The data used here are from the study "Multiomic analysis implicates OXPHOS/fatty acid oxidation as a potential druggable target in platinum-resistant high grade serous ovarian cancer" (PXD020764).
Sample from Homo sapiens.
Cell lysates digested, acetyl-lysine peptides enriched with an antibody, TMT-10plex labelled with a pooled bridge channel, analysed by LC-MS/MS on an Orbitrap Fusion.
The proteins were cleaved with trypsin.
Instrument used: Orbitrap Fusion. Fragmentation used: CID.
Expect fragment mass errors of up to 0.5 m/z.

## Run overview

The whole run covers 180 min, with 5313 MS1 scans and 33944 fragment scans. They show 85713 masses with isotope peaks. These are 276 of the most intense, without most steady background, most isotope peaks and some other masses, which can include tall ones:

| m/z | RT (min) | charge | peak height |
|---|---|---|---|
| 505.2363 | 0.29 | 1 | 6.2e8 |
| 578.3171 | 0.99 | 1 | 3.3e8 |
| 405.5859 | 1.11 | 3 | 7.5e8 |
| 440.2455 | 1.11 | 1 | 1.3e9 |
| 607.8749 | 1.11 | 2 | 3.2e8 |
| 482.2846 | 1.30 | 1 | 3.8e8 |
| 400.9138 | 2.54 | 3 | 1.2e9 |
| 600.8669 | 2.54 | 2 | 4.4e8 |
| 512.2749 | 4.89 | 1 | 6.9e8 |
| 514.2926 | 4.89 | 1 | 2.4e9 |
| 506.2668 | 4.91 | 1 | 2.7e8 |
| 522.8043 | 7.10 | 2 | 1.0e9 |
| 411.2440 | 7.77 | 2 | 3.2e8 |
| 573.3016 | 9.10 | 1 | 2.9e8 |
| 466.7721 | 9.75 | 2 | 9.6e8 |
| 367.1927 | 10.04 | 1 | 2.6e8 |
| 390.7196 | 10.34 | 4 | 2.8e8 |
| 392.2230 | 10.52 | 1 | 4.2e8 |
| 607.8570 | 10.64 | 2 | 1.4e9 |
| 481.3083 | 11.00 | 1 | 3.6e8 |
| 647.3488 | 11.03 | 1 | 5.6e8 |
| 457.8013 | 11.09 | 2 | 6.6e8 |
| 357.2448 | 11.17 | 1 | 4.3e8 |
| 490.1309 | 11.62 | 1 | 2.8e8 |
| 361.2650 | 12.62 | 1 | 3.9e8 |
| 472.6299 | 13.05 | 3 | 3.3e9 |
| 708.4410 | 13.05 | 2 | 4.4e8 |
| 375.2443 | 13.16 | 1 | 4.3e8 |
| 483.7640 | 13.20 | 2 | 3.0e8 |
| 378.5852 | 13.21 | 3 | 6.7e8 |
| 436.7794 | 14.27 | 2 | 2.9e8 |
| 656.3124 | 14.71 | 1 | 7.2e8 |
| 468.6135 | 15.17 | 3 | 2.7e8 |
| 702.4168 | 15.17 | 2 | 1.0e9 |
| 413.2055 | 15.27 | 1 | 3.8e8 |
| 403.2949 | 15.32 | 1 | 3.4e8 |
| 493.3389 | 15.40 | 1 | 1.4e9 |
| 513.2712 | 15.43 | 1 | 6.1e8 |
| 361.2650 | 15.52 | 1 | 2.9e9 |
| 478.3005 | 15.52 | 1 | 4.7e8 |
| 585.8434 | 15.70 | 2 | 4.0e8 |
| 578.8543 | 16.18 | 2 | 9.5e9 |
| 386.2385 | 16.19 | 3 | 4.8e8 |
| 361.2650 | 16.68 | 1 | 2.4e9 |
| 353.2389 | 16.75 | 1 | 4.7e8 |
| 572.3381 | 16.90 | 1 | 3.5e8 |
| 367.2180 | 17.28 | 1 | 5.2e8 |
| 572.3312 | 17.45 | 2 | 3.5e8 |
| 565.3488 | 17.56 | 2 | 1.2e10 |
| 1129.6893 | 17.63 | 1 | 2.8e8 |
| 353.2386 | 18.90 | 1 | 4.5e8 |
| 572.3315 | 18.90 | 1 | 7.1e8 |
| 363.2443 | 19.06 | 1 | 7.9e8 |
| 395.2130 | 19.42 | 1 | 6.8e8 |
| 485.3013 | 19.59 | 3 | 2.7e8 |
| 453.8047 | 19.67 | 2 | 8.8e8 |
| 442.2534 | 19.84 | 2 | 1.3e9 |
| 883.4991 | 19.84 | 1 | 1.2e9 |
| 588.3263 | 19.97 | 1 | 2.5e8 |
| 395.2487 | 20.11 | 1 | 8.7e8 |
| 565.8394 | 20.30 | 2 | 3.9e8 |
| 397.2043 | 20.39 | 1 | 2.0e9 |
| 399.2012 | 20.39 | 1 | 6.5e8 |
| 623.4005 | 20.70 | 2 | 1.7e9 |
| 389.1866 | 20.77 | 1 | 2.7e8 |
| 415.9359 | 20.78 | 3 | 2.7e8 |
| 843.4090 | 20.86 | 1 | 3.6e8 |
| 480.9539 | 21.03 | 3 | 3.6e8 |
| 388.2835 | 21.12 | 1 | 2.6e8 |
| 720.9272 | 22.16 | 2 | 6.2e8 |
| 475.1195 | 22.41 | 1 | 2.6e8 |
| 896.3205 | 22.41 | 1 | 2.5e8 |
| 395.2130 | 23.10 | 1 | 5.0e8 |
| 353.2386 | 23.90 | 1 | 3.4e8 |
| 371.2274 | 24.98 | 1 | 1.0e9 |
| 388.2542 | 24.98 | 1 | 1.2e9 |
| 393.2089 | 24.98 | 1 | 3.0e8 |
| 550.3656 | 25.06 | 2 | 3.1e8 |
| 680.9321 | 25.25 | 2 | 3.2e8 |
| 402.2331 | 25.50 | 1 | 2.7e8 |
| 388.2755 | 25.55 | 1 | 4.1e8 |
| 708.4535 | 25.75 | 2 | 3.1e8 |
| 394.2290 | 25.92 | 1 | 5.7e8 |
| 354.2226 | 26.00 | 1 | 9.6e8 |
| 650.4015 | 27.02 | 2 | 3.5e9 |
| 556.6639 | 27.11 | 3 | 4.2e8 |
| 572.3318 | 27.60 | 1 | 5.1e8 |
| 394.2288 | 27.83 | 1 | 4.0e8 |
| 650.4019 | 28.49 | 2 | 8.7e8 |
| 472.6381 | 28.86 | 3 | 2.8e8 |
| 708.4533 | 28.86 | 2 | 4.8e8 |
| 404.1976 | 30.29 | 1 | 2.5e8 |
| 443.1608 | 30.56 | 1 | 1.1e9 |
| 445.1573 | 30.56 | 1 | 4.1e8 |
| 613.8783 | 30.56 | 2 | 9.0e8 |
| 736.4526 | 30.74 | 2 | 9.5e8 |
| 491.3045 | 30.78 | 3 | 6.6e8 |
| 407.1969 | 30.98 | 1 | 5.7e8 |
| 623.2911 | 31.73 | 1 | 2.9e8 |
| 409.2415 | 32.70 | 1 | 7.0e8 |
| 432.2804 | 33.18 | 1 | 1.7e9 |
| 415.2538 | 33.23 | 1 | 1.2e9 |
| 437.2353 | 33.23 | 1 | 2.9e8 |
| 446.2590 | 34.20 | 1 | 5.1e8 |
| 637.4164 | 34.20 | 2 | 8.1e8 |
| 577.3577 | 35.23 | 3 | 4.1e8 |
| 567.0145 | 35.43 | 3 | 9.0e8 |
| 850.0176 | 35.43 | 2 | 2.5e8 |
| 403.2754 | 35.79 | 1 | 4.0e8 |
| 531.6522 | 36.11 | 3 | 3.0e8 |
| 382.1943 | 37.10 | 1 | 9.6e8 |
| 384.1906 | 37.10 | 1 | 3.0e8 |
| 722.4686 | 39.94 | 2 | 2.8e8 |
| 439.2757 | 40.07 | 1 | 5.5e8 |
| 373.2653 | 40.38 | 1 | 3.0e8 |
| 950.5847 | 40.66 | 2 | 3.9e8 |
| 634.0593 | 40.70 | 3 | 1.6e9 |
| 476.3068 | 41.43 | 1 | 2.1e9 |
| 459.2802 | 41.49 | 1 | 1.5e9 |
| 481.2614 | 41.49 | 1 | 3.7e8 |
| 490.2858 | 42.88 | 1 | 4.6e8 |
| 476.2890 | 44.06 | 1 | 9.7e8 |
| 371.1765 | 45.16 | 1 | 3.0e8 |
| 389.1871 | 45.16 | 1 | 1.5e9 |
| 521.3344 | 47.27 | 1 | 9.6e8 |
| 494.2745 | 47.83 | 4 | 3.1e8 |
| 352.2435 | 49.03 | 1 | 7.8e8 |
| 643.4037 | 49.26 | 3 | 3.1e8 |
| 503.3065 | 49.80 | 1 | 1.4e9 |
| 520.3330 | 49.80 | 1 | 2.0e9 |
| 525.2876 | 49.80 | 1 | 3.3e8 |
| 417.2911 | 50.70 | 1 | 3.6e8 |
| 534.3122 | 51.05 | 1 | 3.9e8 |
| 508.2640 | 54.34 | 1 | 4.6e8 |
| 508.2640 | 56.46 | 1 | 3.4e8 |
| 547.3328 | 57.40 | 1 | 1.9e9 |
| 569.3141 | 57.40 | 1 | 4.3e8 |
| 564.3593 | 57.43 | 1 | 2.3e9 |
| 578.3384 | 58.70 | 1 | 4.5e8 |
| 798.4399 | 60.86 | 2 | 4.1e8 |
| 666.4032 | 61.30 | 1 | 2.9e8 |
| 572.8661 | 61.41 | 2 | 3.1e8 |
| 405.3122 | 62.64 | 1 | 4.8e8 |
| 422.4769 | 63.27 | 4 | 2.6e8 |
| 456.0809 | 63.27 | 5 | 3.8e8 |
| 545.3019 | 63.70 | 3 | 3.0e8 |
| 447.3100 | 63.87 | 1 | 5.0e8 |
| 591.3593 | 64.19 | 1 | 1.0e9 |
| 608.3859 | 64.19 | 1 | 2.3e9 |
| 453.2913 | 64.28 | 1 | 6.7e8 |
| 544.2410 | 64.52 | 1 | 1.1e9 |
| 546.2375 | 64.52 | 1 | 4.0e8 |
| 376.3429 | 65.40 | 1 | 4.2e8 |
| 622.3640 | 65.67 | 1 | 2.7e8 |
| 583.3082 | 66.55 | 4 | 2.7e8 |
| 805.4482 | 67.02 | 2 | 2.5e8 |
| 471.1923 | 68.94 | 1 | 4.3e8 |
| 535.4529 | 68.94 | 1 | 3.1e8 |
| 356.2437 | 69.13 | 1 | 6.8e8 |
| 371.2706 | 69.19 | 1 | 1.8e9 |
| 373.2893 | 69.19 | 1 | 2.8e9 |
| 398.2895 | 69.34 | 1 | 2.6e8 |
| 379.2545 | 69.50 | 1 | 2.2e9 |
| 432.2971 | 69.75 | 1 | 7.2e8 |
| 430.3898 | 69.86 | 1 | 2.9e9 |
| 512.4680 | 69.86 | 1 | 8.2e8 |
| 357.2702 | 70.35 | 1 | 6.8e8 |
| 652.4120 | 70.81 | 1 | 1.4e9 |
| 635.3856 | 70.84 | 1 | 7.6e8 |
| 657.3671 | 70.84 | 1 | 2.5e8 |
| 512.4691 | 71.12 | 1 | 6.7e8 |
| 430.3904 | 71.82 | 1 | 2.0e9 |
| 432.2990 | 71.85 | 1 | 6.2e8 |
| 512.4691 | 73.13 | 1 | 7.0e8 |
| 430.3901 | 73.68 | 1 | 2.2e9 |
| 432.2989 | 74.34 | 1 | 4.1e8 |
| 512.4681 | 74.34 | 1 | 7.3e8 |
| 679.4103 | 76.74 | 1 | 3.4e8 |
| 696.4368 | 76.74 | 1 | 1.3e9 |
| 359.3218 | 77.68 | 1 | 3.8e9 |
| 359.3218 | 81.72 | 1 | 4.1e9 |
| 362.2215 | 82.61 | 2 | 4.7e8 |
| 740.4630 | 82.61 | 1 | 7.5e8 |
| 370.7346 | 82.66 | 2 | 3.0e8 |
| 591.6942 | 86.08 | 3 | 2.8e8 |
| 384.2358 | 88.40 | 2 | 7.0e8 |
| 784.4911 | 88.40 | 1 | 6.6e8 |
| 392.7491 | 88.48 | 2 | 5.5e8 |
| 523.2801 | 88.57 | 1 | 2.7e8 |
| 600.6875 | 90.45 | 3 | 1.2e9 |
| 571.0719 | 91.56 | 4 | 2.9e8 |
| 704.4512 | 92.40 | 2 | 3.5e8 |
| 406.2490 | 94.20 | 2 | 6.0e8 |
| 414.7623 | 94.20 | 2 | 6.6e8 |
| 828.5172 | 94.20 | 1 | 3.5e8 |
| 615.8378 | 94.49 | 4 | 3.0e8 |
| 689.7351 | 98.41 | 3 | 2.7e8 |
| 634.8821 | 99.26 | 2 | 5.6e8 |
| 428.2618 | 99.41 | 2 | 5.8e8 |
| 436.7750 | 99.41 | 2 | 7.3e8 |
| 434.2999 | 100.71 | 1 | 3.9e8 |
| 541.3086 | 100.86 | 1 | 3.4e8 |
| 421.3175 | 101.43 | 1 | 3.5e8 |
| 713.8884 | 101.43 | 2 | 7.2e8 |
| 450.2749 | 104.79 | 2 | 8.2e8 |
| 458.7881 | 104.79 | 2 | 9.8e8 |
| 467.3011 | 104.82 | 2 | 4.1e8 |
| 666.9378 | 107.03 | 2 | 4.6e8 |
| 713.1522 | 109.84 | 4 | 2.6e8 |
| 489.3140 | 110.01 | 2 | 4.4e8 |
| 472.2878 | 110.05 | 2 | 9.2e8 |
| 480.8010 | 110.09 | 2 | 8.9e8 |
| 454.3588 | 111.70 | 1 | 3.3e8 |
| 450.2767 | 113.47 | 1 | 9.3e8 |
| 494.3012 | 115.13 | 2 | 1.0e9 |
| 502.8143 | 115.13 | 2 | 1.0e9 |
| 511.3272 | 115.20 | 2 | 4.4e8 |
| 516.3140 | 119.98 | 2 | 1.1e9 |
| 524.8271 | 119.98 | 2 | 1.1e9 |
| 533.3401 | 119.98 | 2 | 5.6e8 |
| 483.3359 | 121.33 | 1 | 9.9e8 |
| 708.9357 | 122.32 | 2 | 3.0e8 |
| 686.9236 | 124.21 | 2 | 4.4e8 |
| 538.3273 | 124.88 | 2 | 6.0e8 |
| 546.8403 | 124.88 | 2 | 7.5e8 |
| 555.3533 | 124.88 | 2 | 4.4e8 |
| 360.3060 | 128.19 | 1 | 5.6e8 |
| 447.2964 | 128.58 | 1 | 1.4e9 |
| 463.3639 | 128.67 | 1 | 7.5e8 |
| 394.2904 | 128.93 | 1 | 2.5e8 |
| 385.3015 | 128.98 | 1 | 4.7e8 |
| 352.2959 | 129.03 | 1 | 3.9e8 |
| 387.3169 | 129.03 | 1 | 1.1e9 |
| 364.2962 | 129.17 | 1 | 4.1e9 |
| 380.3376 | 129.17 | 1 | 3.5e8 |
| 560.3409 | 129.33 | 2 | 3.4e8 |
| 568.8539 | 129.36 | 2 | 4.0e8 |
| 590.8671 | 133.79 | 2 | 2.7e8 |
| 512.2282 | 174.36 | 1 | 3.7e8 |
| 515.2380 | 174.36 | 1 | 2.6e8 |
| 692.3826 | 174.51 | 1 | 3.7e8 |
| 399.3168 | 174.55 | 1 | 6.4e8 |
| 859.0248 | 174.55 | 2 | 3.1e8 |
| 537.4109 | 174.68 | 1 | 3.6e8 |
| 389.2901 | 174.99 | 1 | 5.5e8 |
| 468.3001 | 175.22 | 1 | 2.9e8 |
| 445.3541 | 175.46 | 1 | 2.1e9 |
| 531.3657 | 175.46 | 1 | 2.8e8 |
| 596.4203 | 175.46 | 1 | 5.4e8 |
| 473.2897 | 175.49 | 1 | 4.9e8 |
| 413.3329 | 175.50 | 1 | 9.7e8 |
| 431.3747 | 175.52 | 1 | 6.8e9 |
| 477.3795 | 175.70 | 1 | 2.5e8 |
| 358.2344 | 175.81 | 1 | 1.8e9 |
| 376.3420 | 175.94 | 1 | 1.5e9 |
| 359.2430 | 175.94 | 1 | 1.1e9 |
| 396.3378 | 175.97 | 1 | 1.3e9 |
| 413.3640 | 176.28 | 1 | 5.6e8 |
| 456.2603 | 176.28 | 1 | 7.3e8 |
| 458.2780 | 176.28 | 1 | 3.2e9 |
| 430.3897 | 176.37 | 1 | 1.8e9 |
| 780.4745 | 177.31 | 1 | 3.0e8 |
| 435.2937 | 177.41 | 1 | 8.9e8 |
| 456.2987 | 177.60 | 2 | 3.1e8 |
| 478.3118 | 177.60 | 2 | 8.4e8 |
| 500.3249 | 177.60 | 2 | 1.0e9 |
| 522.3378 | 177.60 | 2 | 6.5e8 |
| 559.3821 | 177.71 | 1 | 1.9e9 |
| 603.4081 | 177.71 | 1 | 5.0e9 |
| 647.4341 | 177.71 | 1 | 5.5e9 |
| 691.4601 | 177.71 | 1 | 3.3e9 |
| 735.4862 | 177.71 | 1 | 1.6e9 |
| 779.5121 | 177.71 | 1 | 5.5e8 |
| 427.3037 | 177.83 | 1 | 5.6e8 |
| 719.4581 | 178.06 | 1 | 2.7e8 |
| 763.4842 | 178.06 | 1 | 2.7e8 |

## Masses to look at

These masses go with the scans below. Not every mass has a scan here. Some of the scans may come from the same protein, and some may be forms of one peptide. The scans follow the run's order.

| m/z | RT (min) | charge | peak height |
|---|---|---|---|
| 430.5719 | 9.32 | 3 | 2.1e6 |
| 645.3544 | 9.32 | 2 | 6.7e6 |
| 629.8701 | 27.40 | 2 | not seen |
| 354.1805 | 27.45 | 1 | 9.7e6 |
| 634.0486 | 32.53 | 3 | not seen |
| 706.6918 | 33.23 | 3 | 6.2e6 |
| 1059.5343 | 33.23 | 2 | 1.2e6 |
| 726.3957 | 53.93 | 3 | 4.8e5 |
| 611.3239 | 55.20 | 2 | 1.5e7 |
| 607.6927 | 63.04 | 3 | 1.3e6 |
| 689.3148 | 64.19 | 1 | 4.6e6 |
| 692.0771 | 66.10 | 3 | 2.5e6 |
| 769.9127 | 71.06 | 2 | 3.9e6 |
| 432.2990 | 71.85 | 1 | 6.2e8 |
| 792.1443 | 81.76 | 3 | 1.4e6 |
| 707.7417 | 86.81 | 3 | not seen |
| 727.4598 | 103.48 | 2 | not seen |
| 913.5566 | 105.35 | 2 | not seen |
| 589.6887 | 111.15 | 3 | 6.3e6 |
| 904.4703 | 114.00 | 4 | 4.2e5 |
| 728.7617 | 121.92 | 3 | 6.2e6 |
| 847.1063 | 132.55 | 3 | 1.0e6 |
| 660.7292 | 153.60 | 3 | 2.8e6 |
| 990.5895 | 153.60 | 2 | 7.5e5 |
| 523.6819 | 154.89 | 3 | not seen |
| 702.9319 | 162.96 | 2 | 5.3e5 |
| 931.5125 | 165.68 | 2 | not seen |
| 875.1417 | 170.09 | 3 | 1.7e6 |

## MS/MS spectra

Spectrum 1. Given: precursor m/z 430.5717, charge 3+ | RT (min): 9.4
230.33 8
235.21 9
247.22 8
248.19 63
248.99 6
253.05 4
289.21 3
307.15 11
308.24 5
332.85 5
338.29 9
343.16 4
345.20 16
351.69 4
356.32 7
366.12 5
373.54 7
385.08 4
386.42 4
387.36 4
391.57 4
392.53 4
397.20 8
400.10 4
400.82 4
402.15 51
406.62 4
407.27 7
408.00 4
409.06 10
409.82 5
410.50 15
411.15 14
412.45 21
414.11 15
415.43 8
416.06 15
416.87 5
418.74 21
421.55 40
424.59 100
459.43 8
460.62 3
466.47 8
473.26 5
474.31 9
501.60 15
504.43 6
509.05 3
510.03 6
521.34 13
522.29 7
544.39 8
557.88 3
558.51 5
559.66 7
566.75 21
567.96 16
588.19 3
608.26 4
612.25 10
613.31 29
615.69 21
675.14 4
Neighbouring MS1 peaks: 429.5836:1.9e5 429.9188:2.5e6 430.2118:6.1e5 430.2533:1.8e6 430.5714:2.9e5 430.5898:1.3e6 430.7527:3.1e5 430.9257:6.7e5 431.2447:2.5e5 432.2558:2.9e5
Matched peaks: 289.21: y2, 338.29: y5^2, 402.15: b2, 424.59: precursor-H2O^3, 459.43: y3, 460.62: y3+i, 501.60: b8^2, 544.39: b4
Suggested sequence: (tmt)-TAAAASEK(ac)NR - 99%

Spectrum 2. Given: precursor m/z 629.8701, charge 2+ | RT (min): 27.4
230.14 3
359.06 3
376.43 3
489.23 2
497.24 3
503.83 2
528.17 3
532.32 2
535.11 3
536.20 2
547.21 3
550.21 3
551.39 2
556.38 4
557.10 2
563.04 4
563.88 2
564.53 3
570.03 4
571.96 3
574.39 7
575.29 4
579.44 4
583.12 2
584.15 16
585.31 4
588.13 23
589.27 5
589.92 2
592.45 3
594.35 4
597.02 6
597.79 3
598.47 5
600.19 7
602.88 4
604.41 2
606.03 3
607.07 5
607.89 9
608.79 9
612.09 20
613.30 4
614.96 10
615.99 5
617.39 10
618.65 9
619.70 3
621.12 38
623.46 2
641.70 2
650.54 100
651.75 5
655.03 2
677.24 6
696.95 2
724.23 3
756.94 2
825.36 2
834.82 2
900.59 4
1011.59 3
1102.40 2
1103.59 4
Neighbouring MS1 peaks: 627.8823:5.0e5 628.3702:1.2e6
Matched peaks: 588.13: b3, 589.27: b3+i, 600.19: y5, 621.12: precursor-H2O^2
Suggested sequence: (tmt)-EQTAK(ac)ALAR - 55%

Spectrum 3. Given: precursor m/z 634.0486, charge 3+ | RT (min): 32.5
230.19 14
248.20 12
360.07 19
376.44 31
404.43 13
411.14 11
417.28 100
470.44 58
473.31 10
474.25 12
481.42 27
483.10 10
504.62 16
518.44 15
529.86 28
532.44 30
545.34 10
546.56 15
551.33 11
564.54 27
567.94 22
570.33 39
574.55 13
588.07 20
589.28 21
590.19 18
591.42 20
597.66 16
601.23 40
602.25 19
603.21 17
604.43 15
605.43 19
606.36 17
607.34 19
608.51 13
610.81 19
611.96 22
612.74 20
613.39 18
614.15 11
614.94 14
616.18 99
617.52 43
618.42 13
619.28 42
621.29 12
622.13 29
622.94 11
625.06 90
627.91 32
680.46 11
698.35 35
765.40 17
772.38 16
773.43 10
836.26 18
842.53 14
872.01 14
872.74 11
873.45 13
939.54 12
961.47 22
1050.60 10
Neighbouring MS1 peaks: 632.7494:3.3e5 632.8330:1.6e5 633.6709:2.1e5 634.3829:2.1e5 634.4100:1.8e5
Matched peaks: 360.07: b2^2, 376.44: y1, 417.28: b3^2, 470.44: y6^2, 481.42: b4^2, 529.86: b5^2, 546.56: y2, 617.52: y3, 618.42: y3+i, 842.53: y5, 939.54: y6, 961.47: b4
Suggested sequence: (tmt)-K(tmt)MDQPPQAK(ac)K(tmt) - 99%

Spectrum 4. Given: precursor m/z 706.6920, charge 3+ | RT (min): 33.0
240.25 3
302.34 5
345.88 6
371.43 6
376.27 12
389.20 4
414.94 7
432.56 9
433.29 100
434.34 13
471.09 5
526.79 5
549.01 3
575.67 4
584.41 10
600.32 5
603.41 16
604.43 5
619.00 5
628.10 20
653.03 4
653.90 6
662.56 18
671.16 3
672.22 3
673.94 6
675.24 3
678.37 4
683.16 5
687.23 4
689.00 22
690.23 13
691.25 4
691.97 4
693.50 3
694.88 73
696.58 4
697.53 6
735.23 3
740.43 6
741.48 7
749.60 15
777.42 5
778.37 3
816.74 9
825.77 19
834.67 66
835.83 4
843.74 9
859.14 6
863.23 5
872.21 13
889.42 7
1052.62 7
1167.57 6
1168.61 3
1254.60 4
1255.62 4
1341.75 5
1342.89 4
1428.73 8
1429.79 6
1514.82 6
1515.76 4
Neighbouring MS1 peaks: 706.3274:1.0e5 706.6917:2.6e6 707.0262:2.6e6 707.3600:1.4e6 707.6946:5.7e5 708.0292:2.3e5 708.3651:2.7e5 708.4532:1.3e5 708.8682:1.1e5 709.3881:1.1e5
Matched peaks: 302.34: y3^2, 345.88: y4^2, 376.27: y1, 389.20: y5^2, 432.56: y6^2, 433.29: y2, 434.34: y2+i, 526.79: b7^2, 584.41: b8^2, 600.32: b3, 603.41: y3, 604.43: y3+i, 628.10: b9^2, 662.56: b10-H2O^2, 687.23: b4, 749.60: b12-H2O^2, 777.42: y5, 778.37: y5+i, 834.67: b13-H2O^2, 843.74: b13^2, 872.21: b14^2 or y14-H2O^2, 889.42: b6, 1052.62: b7, 1167.57: b8, 1168.61: b8+i, 1254.60: b9, 1428.73: b11, 1429.79: b11+i
Suggested sequence: (tmt)-QIESSDYDSSSSK(ac)GK(tmt) - 99%

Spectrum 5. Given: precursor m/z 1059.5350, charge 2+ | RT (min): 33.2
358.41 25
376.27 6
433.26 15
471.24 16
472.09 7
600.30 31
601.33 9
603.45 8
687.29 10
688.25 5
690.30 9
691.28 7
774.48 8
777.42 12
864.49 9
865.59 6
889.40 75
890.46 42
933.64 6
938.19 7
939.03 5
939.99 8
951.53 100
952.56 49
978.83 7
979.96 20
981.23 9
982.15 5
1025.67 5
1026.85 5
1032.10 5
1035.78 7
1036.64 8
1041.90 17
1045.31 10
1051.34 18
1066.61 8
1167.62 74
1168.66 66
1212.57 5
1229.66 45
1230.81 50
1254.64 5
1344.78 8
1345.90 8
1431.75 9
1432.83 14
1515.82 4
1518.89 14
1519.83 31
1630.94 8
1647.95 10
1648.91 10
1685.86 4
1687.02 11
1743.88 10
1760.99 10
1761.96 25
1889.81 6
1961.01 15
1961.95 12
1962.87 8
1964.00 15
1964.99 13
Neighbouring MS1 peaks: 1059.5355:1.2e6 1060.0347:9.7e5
The same neutral mass as scan 4, at another charge and at about the same time. Shared peaks include scan 4's b4, b6, b8, b9, y1, y2, y3 and y5.
Matched peaks: 376.27: y1, 433.26: y2, 471.24: b2, 472.09: b2+i, 600.30: b3, 601.33: b3+i, 603.45: y3, 687.29: b4, 688.25: b4+i, 690.30: y4, 774.48: b5, 777.42: y5, 864.49: y6, 865.59: y6+i, 889.40: b6, 890.46: b6+i, 933.64: y7-H2O, 951.53: y7, 952.56: y7+i, 1051.34: precursor-NH3^2, 1066.61: y8, 1167.62: b8, 1168.66: b8+i, 1212.57: y9-NH3, 1229.66: y9, 1254.64: b9, 1344.78: y10, 1345.90: y10+i, 1431.75: y11, 1515.82: b12, 1518.89: y12, 1685.86: b13, 1743.88: y14-NH3, 1760.99: y14
Suggested sequence: (tmt)-QIESSDYDSSSSK(ac)GK(tmt) - 99%

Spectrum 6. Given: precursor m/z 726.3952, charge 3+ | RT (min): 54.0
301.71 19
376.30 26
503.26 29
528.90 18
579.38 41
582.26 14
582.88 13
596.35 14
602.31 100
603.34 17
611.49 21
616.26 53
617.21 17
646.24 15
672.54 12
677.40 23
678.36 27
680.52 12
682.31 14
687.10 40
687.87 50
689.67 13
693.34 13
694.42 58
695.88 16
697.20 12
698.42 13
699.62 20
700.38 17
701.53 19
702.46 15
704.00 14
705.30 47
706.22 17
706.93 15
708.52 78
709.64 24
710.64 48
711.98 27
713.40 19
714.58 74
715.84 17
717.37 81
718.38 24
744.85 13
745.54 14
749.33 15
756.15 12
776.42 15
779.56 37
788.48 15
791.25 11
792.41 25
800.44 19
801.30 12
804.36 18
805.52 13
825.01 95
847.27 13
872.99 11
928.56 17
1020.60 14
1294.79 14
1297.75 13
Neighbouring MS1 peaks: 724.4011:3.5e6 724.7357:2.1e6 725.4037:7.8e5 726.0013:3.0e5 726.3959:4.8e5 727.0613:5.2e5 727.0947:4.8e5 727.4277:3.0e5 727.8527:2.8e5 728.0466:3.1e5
Matched peaks: 301.71: y3^2, 376.30: y1, 503.26: b3, 528.90: b8^2, 579.38: b9^2, 602.31: y3, 603.34: y3+i, 616.26: b4, 617.21: b4+i, 678.36: b11-H2O^2, 687.87: b11^2, 717.37: y4, 718.38: y4+i, 779.56: b13-H2O^2, 788.48: b13^2, 800.44: b6, 801.30: b6+i, 804.36: y5, 928.56: b7, 1020.60: y7
Suggested sequence: (tmt)-SSVLIAQQTDTSDPEK(tmt) - 99%

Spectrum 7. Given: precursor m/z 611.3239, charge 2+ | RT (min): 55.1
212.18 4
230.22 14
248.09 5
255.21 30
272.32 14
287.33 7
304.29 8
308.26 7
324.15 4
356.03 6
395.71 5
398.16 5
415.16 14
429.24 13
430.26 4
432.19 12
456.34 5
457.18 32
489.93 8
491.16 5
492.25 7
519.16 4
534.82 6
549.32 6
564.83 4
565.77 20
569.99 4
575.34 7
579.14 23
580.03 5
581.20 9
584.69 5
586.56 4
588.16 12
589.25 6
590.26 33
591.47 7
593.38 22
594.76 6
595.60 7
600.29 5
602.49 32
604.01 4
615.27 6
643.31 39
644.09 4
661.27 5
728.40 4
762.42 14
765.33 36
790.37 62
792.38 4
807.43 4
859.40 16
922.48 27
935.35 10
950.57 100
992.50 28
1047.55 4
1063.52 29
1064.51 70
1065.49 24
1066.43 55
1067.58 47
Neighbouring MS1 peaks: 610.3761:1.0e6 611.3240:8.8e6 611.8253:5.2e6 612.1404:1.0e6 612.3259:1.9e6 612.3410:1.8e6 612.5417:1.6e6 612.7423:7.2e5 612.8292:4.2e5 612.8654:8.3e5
Matched peaks: 255.21: y2-NH3, 272.32: y2, 287.33: b1, 415.16: y3-NH3, 429.24: a2, 432.19: y3, 457.18: b2, 579.14: y4, 580.03: y4+i, 602.49: precursor-H2O^2, 615.27: a3, 643.31: b3, 762.42: a4, 765.33: y5, 790.37: b4, 922.48: a5, 935.35: y6, 950.57: b5, 1047.55: b6
Suggested sequence: (tmt)-GK(ac)WFC(cam)PR - 99%

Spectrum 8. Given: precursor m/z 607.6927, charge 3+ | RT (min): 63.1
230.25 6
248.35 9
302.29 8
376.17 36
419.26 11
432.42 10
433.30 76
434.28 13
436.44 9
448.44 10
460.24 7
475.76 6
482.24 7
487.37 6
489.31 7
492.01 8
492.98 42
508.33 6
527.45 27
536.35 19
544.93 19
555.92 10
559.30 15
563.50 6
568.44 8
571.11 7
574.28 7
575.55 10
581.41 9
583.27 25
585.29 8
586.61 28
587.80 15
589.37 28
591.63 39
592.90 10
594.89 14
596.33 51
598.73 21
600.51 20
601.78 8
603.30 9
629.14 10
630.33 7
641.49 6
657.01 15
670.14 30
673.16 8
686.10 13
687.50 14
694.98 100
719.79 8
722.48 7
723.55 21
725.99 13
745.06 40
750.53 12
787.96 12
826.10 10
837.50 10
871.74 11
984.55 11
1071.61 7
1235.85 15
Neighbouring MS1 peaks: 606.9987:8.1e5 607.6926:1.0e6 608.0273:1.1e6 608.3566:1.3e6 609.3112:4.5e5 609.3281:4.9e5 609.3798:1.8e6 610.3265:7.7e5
Matched peaks: 302.29: y3^2, 376.17: y1, 419.26: y5^2, 433.30: y2, 434.28: y2+i, 436.44: b7^2, 475.76: y6^2, 492.98: b8^2, 527.45: b9-H2O^2, 536.35: b9^2, 559.30: y8-H2O^2, 568.44: y8^2, 585.29: y3-H2O, 601.78: precursor-H2O^3, 603.30: y3, 629.14: b4, 694.98: b11^2, 723.55: b12^2, 750.53: y4, 837.50: y5, 984.55: b8, 1071.61: b9
Suggested sequence: (tmt)-TQVAGGQLSFK(ac)GK(tmt) - 99%

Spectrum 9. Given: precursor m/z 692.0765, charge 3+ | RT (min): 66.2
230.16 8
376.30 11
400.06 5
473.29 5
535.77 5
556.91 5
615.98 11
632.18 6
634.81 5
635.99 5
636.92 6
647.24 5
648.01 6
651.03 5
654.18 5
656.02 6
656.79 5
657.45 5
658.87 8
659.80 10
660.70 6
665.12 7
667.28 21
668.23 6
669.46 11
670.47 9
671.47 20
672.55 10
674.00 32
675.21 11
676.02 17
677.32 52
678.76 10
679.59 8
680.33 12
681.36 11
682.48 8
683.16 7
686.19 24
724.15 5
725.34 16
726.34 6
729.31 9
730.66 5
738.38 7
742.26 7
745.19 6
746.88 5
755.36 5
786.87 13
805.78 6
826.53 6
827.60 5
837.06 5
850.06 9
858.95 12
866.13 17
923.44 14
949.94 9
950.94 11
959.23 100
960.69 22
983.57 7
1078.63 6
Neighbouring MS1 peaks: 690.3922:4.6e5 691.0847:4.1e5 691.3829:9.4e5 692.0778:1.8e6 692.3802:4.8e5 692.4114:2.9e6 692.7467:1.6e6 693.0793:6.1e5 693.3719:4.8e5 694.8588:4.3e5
Matched peaks: 376.30: y1, 535.77: y7^2, 667.28: b11^2, 686.19: precursor-H2O^3, 729.31: b6, 786.87: y12^2, 826.53: y5-NH3, 850.06: b14^2, 866.13: y14^2
Suggested sequence: (tmt)-NGTGGLFQGK(ac)TPLRK(tmt) - 99%

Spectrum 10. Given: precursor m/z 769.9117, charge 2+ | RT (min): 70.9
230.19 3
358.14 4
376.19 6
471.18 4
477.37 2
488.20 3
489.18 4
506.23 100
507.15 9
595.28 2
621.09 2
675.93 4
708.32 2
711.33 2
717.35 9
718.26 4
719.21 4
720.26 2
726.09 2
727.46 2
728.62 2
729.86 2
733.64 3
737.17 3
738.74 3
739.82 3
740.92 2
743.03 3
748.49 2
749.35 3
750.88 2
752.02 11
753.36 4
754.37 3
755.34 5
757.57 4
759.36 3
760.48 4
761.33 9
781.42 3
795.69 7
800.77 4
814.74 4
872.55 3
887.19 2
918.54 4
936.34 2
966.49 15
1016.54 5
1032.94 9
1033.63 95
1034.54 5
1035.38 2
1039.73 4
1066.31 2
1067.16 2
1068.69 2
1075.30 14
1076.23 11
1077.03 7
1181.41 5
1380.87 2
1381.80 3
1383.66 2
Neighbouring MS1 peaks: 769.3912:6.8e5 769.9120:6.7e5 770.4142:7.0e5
Matched peaks: 358.14: b1, 471.18: b2, 488.20: y4-H2O, 489.18: y4-NH3, 506.23: y4, 507.15: y4+i, 755.34: b4, 918.54: b5, 936.34: y7-H2O, 1016.54: b6-NH3, 1033.63: b6, 1034.54: b6+i, 1181.41: y9
Suggested sequence: (tmt)-QLNK(ac)YDPFSR - 99%

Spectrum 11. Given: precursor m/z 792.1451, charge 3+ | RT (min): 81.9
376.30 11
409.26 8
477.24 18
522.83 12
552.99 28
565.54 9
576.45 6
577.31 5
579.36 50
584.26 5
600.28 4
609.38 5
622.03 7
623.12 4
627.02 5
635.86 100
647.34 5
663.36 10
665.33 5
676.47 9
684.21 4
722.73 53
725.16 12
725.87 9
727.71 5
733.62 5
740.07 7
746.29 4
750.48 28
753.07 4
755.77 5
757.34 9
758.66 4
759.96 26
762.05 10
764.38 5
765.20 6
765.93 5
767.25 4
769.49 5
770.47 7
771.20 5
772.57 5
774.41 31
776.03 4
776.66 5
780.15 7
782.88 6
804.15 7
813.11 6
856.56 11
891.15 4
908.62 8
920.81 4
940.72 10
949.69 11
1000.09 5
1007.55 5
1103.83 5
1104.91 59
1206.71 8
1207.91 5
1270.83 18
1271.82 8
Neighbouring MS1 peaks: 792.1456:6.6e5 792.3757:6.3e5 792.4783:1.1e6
Matched peaks: 376.30: y1, 477.24: y2, 522.83: b5^2, 552.99: y8^2, 576.45: y3, 579.36: b6^2, 609.38: y9^2, 635.86: b7^2, 663.36: y4, 722.73: y11^2, 750.48: y5, 813.11: b10^2, 856.56: b11^2, 940.72: b13-H2O^2, 949.69: b13^2, 1000.09: b14^2, 1007.55: y7, 1104.91: y8, 1270.83: b7, 1271.82: b7+i
Suggested sequence: (tmt)-K(tmt)DDINLLPSK(ac)SSVTK(tmt) - 99%

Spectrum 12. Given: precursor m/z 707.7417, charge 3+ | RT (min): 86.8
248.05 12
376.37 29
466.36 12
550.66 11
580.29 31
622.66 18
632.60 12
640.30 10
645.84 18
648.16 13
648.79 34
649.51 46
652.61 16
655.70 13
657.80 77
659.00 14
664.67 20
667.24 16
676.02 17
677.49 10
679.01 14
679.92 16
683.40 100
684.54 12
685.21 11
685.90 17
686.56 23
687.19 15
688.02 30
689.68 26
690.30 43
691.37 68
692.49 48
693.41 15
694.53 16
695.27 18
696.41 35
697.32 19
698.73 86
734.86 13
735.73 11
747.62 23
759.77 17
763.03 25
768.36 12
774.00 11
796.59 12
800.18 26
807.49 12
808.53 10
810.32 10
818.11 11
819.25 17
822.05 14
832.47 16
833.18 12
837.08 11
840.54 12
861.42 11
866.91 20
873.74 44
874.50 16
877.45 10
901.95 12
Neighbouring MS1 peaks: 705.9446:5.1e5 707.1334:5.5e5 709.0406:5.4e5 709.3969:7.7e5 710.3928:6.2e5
Matched peaks: 376.37: y1, 550.66: b8^2, 580.29: y3, 632.60: y9^2, 657.80: b10^2, 689.68: y10^2, 698.73: b11-H2O^2, 800.18: b13^2, 807.49: y5, 840.54: b6-H2O, 873.74: b14^2
Suggested sequence: (tmt)-SQVISNAK(ac)NTVQGFK(tmt) - 95%

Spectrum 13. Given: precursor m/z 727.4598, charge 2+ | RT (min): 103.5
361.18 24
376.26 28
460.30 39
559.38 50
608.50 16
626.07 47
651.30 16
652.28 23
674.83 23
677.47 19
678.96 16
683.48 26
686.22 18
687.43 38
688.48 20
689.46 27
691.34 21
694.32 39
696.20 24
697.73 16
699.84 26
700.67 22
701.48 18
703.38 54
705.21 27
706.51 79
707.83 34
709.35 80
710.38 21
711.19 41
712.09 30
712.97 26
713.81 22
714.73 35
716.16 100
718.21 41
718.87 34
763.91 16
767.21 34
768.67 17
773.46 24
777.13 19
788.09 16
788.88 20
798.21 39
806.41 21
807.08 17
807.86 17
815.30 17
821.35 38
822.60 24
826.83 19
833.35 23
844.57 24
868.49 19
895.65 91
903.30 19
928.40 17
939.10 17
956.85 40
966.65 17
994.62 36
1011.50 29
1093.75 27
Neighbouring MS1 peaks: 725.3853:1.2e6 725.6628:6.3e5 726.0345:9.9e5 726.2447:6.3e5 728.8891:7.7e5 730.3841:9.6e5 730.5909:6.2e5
Matched peaks: 361.18: b1, 460.30: b2, 559.38: b3, 718.21: precursor-H2O^2, 895.65: y8, 994.62: y9, 1093.75: y10
Suggested sequence: (tmt)-MVVPAALK(ac)VVR - 90%

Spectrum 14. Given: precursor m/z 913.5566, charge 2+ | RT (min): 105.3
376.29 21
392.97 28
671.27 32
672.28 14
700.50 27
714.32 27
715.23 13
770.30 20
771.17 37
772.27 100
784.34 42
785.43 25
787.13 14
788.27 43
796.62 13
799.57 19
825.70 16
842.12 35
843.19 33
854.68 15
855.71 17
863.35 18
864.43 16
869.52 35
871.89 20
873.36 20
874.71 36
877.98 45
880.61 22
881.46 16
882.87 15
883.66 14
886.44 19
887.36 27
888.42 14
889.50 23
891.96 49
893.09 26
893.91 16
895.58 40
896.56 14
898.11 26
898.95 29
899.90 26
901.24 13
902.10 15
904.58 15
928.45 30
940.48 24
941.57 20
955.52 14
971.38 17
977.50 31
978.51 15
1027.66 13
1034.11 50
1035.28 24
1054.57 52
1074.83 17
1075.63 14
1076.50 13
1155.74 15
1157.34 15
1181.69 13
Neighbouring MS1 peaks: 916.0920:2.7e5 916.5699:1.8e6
Matched peaks: 376.29: y1, 700.50: b4, 772.27: y4, 799.57: b5, 904.58: precursor-H2O^2, 928.45: y6, 955.52: b7, 1027.66: y7, 1054.57: b8
Suggested sequence: (tmt)-ILEDVVGVPEK(ac)K(tmt) - 99%

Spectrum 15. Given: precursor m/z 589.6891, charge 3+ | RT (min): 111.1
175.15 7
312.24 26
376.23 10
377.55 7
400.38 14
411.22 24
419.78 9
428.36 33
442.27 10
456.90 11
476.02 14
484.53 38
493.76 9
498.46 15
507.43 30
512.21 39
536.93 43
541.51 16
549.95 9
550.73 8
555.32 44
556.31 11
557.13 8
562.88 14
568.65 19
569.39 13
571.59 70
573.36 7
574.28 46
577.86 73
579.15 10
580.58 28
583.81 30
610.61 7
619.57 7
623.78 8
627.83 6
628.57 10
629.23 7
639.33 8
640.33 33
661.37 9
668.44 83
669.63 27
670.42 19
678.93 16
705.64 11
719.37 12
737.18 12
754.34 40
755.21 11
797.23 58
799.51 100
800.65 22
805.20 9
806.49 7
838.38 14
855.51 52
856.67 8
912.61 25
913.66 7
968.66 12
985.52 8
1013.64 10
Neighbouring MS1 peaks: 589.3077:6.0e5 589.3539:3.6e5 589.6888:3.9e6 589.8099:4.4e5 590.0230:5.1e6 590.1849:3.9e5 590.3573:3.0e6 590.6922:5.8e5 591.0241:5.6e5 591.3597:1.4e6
Matched peaks: 175.15: y1, 312.24: y2, 377.55: y6^2, 411.22: y3, 428.36: y7^2, 442.27: b2, 456.90: b6^2, 484.53: y8^2, 498.46: b7-H2O^2, 507.43: b7^2, 512.21: y4, 555.32: b3 or b8-H2O^2, 583.81: precursor-H2O^3, 619.57: b9-H2O^2, 628.57: b9^2, 640.33: y5, 668.44: b4, 669.63: b4+i, 678.93: b10^2, 754.34: y6, 755.21: y6+i, 797.23: b12^2, 799.51: b5, 800.65: b5+i, 838.38: y7-NH3, 855.51: y7, 856.67: y7+i, 912.61: b6, 913.66: b6+i, 1013.64: b7
Suggested sequence: (tmt)-VIILMLTNQTVHR - 99%

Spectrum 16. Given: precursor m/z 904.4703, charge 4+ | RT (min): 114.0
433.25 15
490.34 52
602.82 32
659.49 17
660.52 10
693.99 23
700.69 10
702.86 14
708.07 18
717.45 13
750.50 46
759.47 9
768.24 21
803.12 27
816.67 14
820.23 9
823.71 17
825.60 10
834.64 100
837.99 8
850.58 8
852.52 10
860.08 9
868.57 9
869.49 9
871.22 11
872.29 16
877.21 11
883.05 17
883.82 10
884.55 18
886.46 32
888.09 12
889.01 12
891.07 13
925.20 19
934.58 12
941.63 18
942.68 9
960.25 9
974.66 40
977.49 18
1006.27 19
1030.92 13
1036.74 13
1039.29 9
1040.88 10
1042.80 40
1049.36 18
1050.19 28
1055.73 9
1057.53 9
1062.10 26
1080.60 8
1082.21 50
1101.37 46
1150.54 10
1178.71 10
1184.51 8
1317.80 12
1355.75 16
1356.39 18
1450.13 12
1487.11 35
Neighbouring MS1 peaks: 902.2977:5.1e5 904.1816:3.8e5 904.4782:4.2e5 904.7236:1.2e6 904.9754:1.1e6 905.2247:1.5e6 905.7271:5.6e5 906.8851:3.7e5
Matched peaks: 433.25: y2, 490.34: y3, 602.82: b9^2, 659.49: y11^2 or b10^2, 708.07: y12^2, 717.45: y5, 834.64: y14^2, 925.20: b15^2, 941.63: y16^2, 974.66: b16^2, 1006.27: y17^2, 1042.80: b27^3, 1057.53: b8, 1101.37: b18^2, 1317.80: y11 or b10, 1355.75: b23^2
Suggested sequence: (tmt)-GQDGLQNDFLSISEDVPRPPDTVSTGK(ac)GGK(tmt) - 99%

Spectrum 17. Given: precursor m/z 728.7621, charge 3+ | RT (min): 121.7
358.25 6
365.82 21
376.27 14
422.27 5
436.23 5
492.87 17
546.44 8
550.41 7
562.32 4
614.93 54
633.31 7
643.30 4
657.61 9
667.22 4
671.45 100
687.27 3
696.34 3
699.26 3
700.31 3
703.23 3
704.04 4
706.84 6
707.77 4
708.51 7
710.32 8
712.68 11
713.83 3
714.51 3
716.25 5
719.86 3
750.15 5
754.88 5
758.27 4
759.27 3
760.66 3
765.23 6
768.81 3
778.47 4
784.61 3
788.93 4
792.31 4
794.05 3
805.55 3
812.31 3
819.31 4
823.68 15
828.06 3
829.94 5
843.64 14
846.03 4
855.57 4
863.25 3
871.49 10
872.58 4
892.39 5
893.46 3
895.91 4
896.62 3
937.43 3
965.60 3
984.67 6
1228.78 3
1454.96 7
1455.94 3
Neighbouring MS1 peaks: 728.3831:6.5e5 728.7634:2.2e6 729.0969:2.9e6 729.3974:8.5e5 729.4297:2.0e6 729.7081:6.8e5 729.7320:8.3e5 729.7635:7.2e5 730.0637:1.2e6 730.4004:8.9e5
Matched peaks: 365.82: y4^2, 376.27: y1, 492.87: b7^2, 546.44: y2, 550.41: b8^2, 562.32: b3, 614.93: b9^2, 657.61: y9^2, 671.45: b10^2, 843.64: y5, 871.49: b6, 872.58: b6+i, 984.67: b7, 1228.78: b9, 1454.96: b11, 1455.94: b11+i
Suggested sequence: (tmt)-C(cam)ATPVIIDEILPSK(ac)K(tmt) - 99%

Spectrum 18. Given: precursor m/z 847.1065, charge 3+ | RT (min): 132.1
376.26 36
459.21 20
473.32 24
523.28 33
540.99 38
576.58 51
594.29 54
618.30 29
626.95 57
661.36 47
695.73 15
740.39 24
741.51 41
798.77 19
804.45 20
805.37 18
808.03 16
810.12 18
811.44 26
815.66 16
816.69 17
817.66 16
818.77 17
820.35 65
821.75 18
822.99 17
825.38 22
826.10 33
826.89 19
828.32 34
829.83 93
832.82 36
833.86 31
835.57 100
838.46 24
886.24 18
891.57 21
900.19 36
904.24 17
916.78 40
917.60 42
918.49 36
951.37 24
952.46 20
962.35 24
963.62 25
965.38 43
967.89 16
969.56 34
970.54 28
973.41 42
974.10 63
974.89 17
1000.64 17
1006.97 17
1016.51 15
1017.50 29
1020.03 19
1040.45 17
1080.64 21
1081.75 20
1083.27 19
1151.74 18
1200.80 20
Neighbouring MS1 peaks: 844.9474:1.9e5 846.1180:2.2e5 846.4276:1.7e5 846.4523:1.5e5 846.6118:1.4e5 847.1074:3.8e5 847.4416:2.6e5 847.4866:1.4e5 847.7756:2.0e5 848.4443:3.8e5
Matched peaks: 376.26: y1, 459.21: b3, 523.28: y2, 576.58: b9^2, 594.29: y3, 626.95: b10^2, 661.36: b11-H2O^2, 741.51: y4, 804.45: b6, 838.46: y5-NH3, 900.19: b15^2, 917.60: b7, 969.56: y6, 973.41: b16^2, 1040.45: y7, 1080.64: b8, 1151.74: b9
Suggested sequence: (tmt)-AASVFVLYATSC(cam)ANNFAM(ox)K(tmt) - 99%

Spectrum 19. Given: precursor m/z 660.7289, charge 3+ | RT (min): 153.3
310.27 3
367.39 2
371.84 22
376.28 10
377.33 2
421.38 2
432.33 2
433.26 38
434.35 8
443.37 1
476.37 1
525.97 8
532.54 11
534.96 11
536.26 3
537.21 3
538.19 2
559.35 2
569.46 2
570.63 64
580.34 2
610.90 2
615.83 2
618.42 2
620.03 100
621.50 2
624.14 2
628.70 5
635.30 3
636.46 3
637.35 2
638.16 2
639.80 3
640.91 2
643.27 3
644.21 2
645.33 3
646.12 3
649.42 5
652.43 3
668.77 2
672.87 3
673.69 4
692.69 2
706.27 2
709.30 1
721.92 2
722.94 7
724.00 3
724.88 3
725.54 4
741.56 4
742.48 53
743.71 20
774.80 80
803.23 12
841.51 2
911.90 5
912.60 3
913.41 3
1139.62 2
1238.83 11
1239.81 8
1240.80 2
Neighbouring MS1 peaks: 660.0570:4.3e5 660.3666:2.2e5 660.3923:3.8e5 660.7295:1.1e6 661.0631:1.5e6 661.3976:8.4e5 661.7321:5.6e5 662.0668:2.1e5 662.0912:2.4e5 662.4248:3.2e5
Matched peaks: 371.84: y5^2, 376.28: y1, 377.33: y1+i, 421.38: y6^2, 433.26: y2, 434.35: y2+i, 525.97: b7-H2O^2, 532.54: y3, 534.96: b7^2, 570.63: b8^2, 620.03: b9^2, 645.33: y4, 742.48: y5, 774.80: b12^2, 803.23: b13^2, 841.51: y6, 912.60: y7, 1139.62: b8, 1238.83: b9, 1239.81: b9+i
Suggested sequence: (tmt)-YWFAATVAVPLVGK(tmt) - 99%

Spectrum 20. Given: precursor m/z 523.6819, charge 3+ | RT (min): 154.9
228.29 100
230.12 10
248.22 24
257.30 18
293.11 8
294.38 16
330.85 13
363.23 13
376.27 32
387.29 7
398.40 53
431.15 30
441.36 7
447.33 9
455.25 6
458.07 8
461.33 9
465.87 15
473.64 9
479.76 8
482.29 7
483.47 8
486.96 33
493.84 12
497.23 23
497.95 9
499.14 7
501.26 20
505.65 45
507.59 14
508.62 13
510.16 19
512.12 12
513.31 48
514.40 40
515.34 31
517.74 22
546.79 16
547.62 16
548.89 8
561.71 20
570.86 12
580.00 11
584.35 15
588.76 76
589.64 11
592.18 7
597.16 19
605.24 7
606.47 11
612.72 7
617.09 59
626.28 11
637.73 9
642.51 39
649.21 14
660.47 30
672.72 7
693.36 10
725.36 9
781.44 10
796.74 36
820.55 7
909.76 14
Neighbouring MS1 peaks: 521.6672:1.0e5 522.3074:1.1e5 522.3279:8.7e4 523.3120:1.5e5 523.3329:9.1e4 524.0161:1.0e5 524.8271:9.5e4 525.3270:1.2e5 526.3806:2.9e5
Matched peaks: no ion series assigned
Suggested sequence: unknown

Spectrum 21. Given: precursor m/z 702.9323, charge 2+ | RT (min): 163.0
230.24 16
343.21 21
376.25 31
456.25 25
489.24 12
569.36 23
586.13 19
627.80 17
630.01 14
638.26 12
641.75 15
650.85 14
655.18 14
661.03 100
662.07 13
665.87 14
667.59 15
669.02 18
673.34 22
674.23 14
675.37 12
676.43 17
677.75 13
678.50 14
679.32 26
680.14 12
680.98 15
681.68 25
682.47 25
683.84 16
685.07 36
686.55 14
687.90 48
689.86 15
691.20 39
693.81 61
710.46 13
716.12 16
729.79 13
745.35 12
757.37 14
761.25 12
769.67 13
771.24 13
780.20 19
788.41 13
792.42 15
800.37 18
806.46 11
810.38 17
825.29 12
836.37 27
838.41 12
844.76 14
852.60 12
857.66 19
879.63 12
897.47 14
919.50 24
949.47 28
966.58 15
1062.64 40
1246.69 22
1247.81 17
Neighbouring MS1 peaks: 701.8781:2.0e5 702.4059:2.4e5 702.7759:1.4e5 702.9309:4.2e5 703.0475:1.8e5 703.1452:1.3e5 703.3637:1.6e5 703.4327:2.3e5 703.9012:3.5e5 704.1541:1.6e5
Matched peaks: 343.21: b1, 456.25: b2, 569.36: b3, 682.47: b4, 693.81: precursor-H2O^2, 792.42: b5-H2O, 810.38: b5, 836.37: y6, 879.63: b6-H2O, 897.47: b6, 949.47: y7, 1062.64: y8
Suggested sequence: (tmt)-ILLLQSWFR - 99%

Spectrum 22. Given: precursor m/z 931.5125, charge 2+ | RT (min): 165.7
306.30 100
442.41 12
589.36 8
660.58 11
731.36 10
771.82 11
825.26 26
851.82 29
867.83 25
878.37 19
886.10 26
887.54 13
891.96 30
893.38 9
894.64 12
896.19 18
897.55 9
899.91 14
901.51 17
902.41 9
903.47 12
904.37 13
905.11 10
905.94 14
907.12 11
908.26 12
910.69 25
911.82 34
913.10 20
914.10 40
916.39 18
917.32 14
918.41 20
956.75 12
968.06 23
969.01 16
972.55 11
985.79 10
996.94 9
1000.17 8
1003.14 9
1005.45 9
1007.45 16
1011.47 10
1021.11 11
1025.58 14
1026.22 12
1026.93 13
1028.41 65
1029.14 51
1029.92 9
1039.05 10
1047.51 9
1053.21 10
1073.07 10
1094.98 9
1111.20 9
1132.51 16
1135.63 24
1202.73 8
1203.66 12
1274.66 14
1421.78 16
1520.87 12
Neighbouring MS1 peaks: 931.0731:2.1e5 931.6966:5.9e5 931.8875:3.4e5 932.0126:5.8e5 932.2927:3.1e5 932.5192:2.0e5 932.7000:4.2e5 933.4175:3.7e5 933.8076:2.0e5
Matched peaks: 442.41: b2, 589.36: b3, 660.58: b4, 731.36: b5, 894.64: b6, 911.82: y8, 1047.51: b8-H2O, 1202.73: y11
Suggested sequence: (tmt)-LVFAAYGNVFSAFAR - 90%

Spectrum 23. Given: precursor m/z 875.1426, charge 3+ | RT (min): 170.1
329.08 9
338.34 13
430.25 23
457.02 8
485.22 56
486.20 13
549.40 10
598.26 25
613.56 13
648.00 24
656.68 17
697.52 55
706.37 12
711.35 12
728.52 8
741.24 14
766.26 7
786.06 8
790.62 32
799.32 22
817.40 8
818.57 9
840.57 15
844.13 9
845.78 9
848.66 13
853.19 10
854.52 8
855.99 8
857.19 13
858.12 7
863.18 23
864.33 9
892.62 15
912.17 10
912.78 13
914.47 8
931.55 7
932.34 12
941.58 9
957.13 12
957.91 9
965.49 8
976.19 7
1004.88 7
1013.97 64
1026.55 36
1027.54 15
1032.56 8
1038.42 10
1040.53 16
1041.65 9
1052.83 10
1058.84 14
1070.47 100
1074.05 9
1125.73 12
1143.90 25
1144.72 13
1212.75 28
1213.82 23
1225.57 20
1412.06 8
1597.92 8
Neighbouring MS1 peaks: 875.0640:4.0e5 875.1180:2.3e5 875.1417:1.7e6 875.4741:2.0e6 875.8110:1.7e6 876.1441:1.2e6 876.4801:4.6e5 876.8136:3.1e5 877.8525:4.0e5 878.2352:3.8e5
Matched peaks: 329.08: b1, 338.34: y2, 430.25: b2, 457.02: b8^2, 485.22: y3, 486.20: y3+i, 598.26: y4, 613.56: b11^2, 648.00: b12-H2O^2, 656.68: b12^2 or y10^2, 697.52: b13-H2O^2, 706.37: b13^2, 711.35: y5, 728.52: b6, 790.62: b15-H2O^2, 799.32: b7 or b15^2, 840.57: y6, 892.62: b16^2, 912.78: y15^2 or b8, 957.13: b17^2, 1013.97: b18^2, 1026.55: y7, 1027.54: y7+i, 1040.53: b9, 1041.65: b9+i, 1070.47: b19^2, 1125.73: y8, 1143.90: b20^2, 1212.75: y9, 1213.82: y9+i, 1225.57: b11, 1597.92: b15
Suggested sequence: (tmt)-VTPGSGALQGQSVSVWELLFYR - 99%

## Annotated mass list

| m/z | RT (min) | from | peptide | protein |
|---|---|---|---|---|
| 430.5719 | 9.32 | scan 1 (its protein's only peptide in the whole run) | (tmt)-TAAAASEK(ac)NR | C19orf53 (rests on one peptide) |
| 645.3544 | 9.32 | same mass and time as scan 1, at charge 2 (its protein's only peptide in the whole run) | (tmt)-TAAAASEK(ac)NR | C19orf53 (rests on one peptide) |
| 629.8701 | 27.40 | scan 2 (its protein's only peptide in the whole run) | (tmt)-EQTAK(ac)ALAR (uncertain) | CHST6, if the peptide is right (rests on one peptide) |
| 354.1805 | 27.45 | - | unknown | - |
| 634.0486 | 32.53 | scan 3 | (tmt)-K(tmt)MDQPPQAK(ac)K(tmt) | HSPA4 |
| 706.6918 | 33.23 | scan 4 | (tmt)-QIESSDYDSSSSK(ac)GK(tmt) | ING4 |
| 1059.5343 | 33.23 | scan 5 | (tmt)-QIESSDYDSSSSK(ac)GK(tmt) | ING4 |
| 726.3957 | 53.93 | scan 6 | (tmt)-SSVLIAQQTDTSDPEK(tmt) | RANGAP1 |
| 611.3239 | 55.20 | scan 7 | (tmt)-GK(ac)WFC(cam)PR | ING4 (or a close relative) |
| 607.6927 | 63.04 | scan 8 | (tmt)-TQVAGGQLSFK(ac)GK(tmt) | RANGAP1 |
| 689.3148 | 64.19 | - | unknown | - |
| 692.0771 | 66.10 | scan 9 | (tmt)-NGTGGLFQGK(ac)TPLRK(tmt) | TPX2 |
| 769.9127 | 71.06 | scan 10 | (tmt)-QLNK(ac)YDPFSR | CEBPZ |
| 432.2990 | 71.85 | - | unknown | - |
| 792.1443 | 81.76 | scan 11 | (tmt)-K(tmt)DDINLLPSK(ac)SSVTK(tmt) | TPX2 |
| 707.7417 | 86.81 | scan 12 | (tmt)-SQVISNAK(ac)NTVQGFK(tmt) | HSPA4 |
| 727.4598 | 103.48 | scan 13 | (tmt)-MVVPAALK(ac)VVR | RPL13A (or a close relative) |
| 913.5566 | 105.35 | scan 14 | (tmt)-ILEDVVGVPEK(ac)K(tmt) | TPX2 |
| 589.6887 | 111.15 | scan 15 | (tmt)-VIILMLTNQTVHR | NUP160 |
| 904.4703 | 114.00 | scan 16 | (tmt)-GQDGLQNDFLSISEDVPRPPDTVSTGK(ac)GGK(tmt) | PUS7 |
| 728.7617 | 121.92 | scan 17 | (tmt)-C(cam)ATPVIIDEILPSK(ac)K(tmt) | TPX2 |
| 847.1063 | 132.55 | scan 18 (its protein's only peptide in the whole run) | (tmt)-AASVFVLYATSC(cam)ANNFAM(ox)K(tmt) | POLE3 (rests on one peptide) |
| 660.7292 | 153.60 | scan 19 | (tmt)-YWFAATVAVPLVGK(tmt) | DERL1 |
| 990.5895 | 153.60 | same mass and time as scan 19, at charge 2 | (tmt)-YWFAATVAVPLVGK(tmt) | DERL1 |
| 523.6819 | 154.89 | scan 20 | unknown | - |
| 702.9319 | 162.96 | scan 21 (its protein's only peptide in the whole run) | (tmt)-ILLLQSWFR | MYO9B (rests on one peptide) |
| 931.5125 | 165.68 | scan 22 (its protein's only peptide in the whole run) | (tmt)-LVFAAYGNVFSAFAR | WDR36 (rests on one peptide) |
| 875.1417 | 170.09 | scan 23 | (tmt)-VTPGSGALQGQSVSVWELLFYR | EPPK1 |

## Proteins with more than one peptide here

- Scans 3 and 12: 2 peptides of Heat shock 70 kDa protein 4 (HSPA4, P34932). These scans cover residues 54-68 and 560-569 of its 840 residues.
- Scans 4, 5 and 7: 2 peptides of Inhibitor of growth protein 4 (ING4, Q9UNL4). These scans cover residues 115-129 and 235-241 of its 249 residues. 1 of the peptides could also come from a close relative.
- Scans 6 and 8: 2 peptides of Ran GTPase-activating protein 1 (RANGAP1, P46060). These scans cover residues 16-28 and 453-468 of its 587 residues.
- Scans 9, 11, 14 and 17: 4 peptides of Targeting protein for Xklp2 (TPX2, Q9ULW0). These scans cover residues 49-63, 145-159, 348-362 and 466-477 of its 747 residues.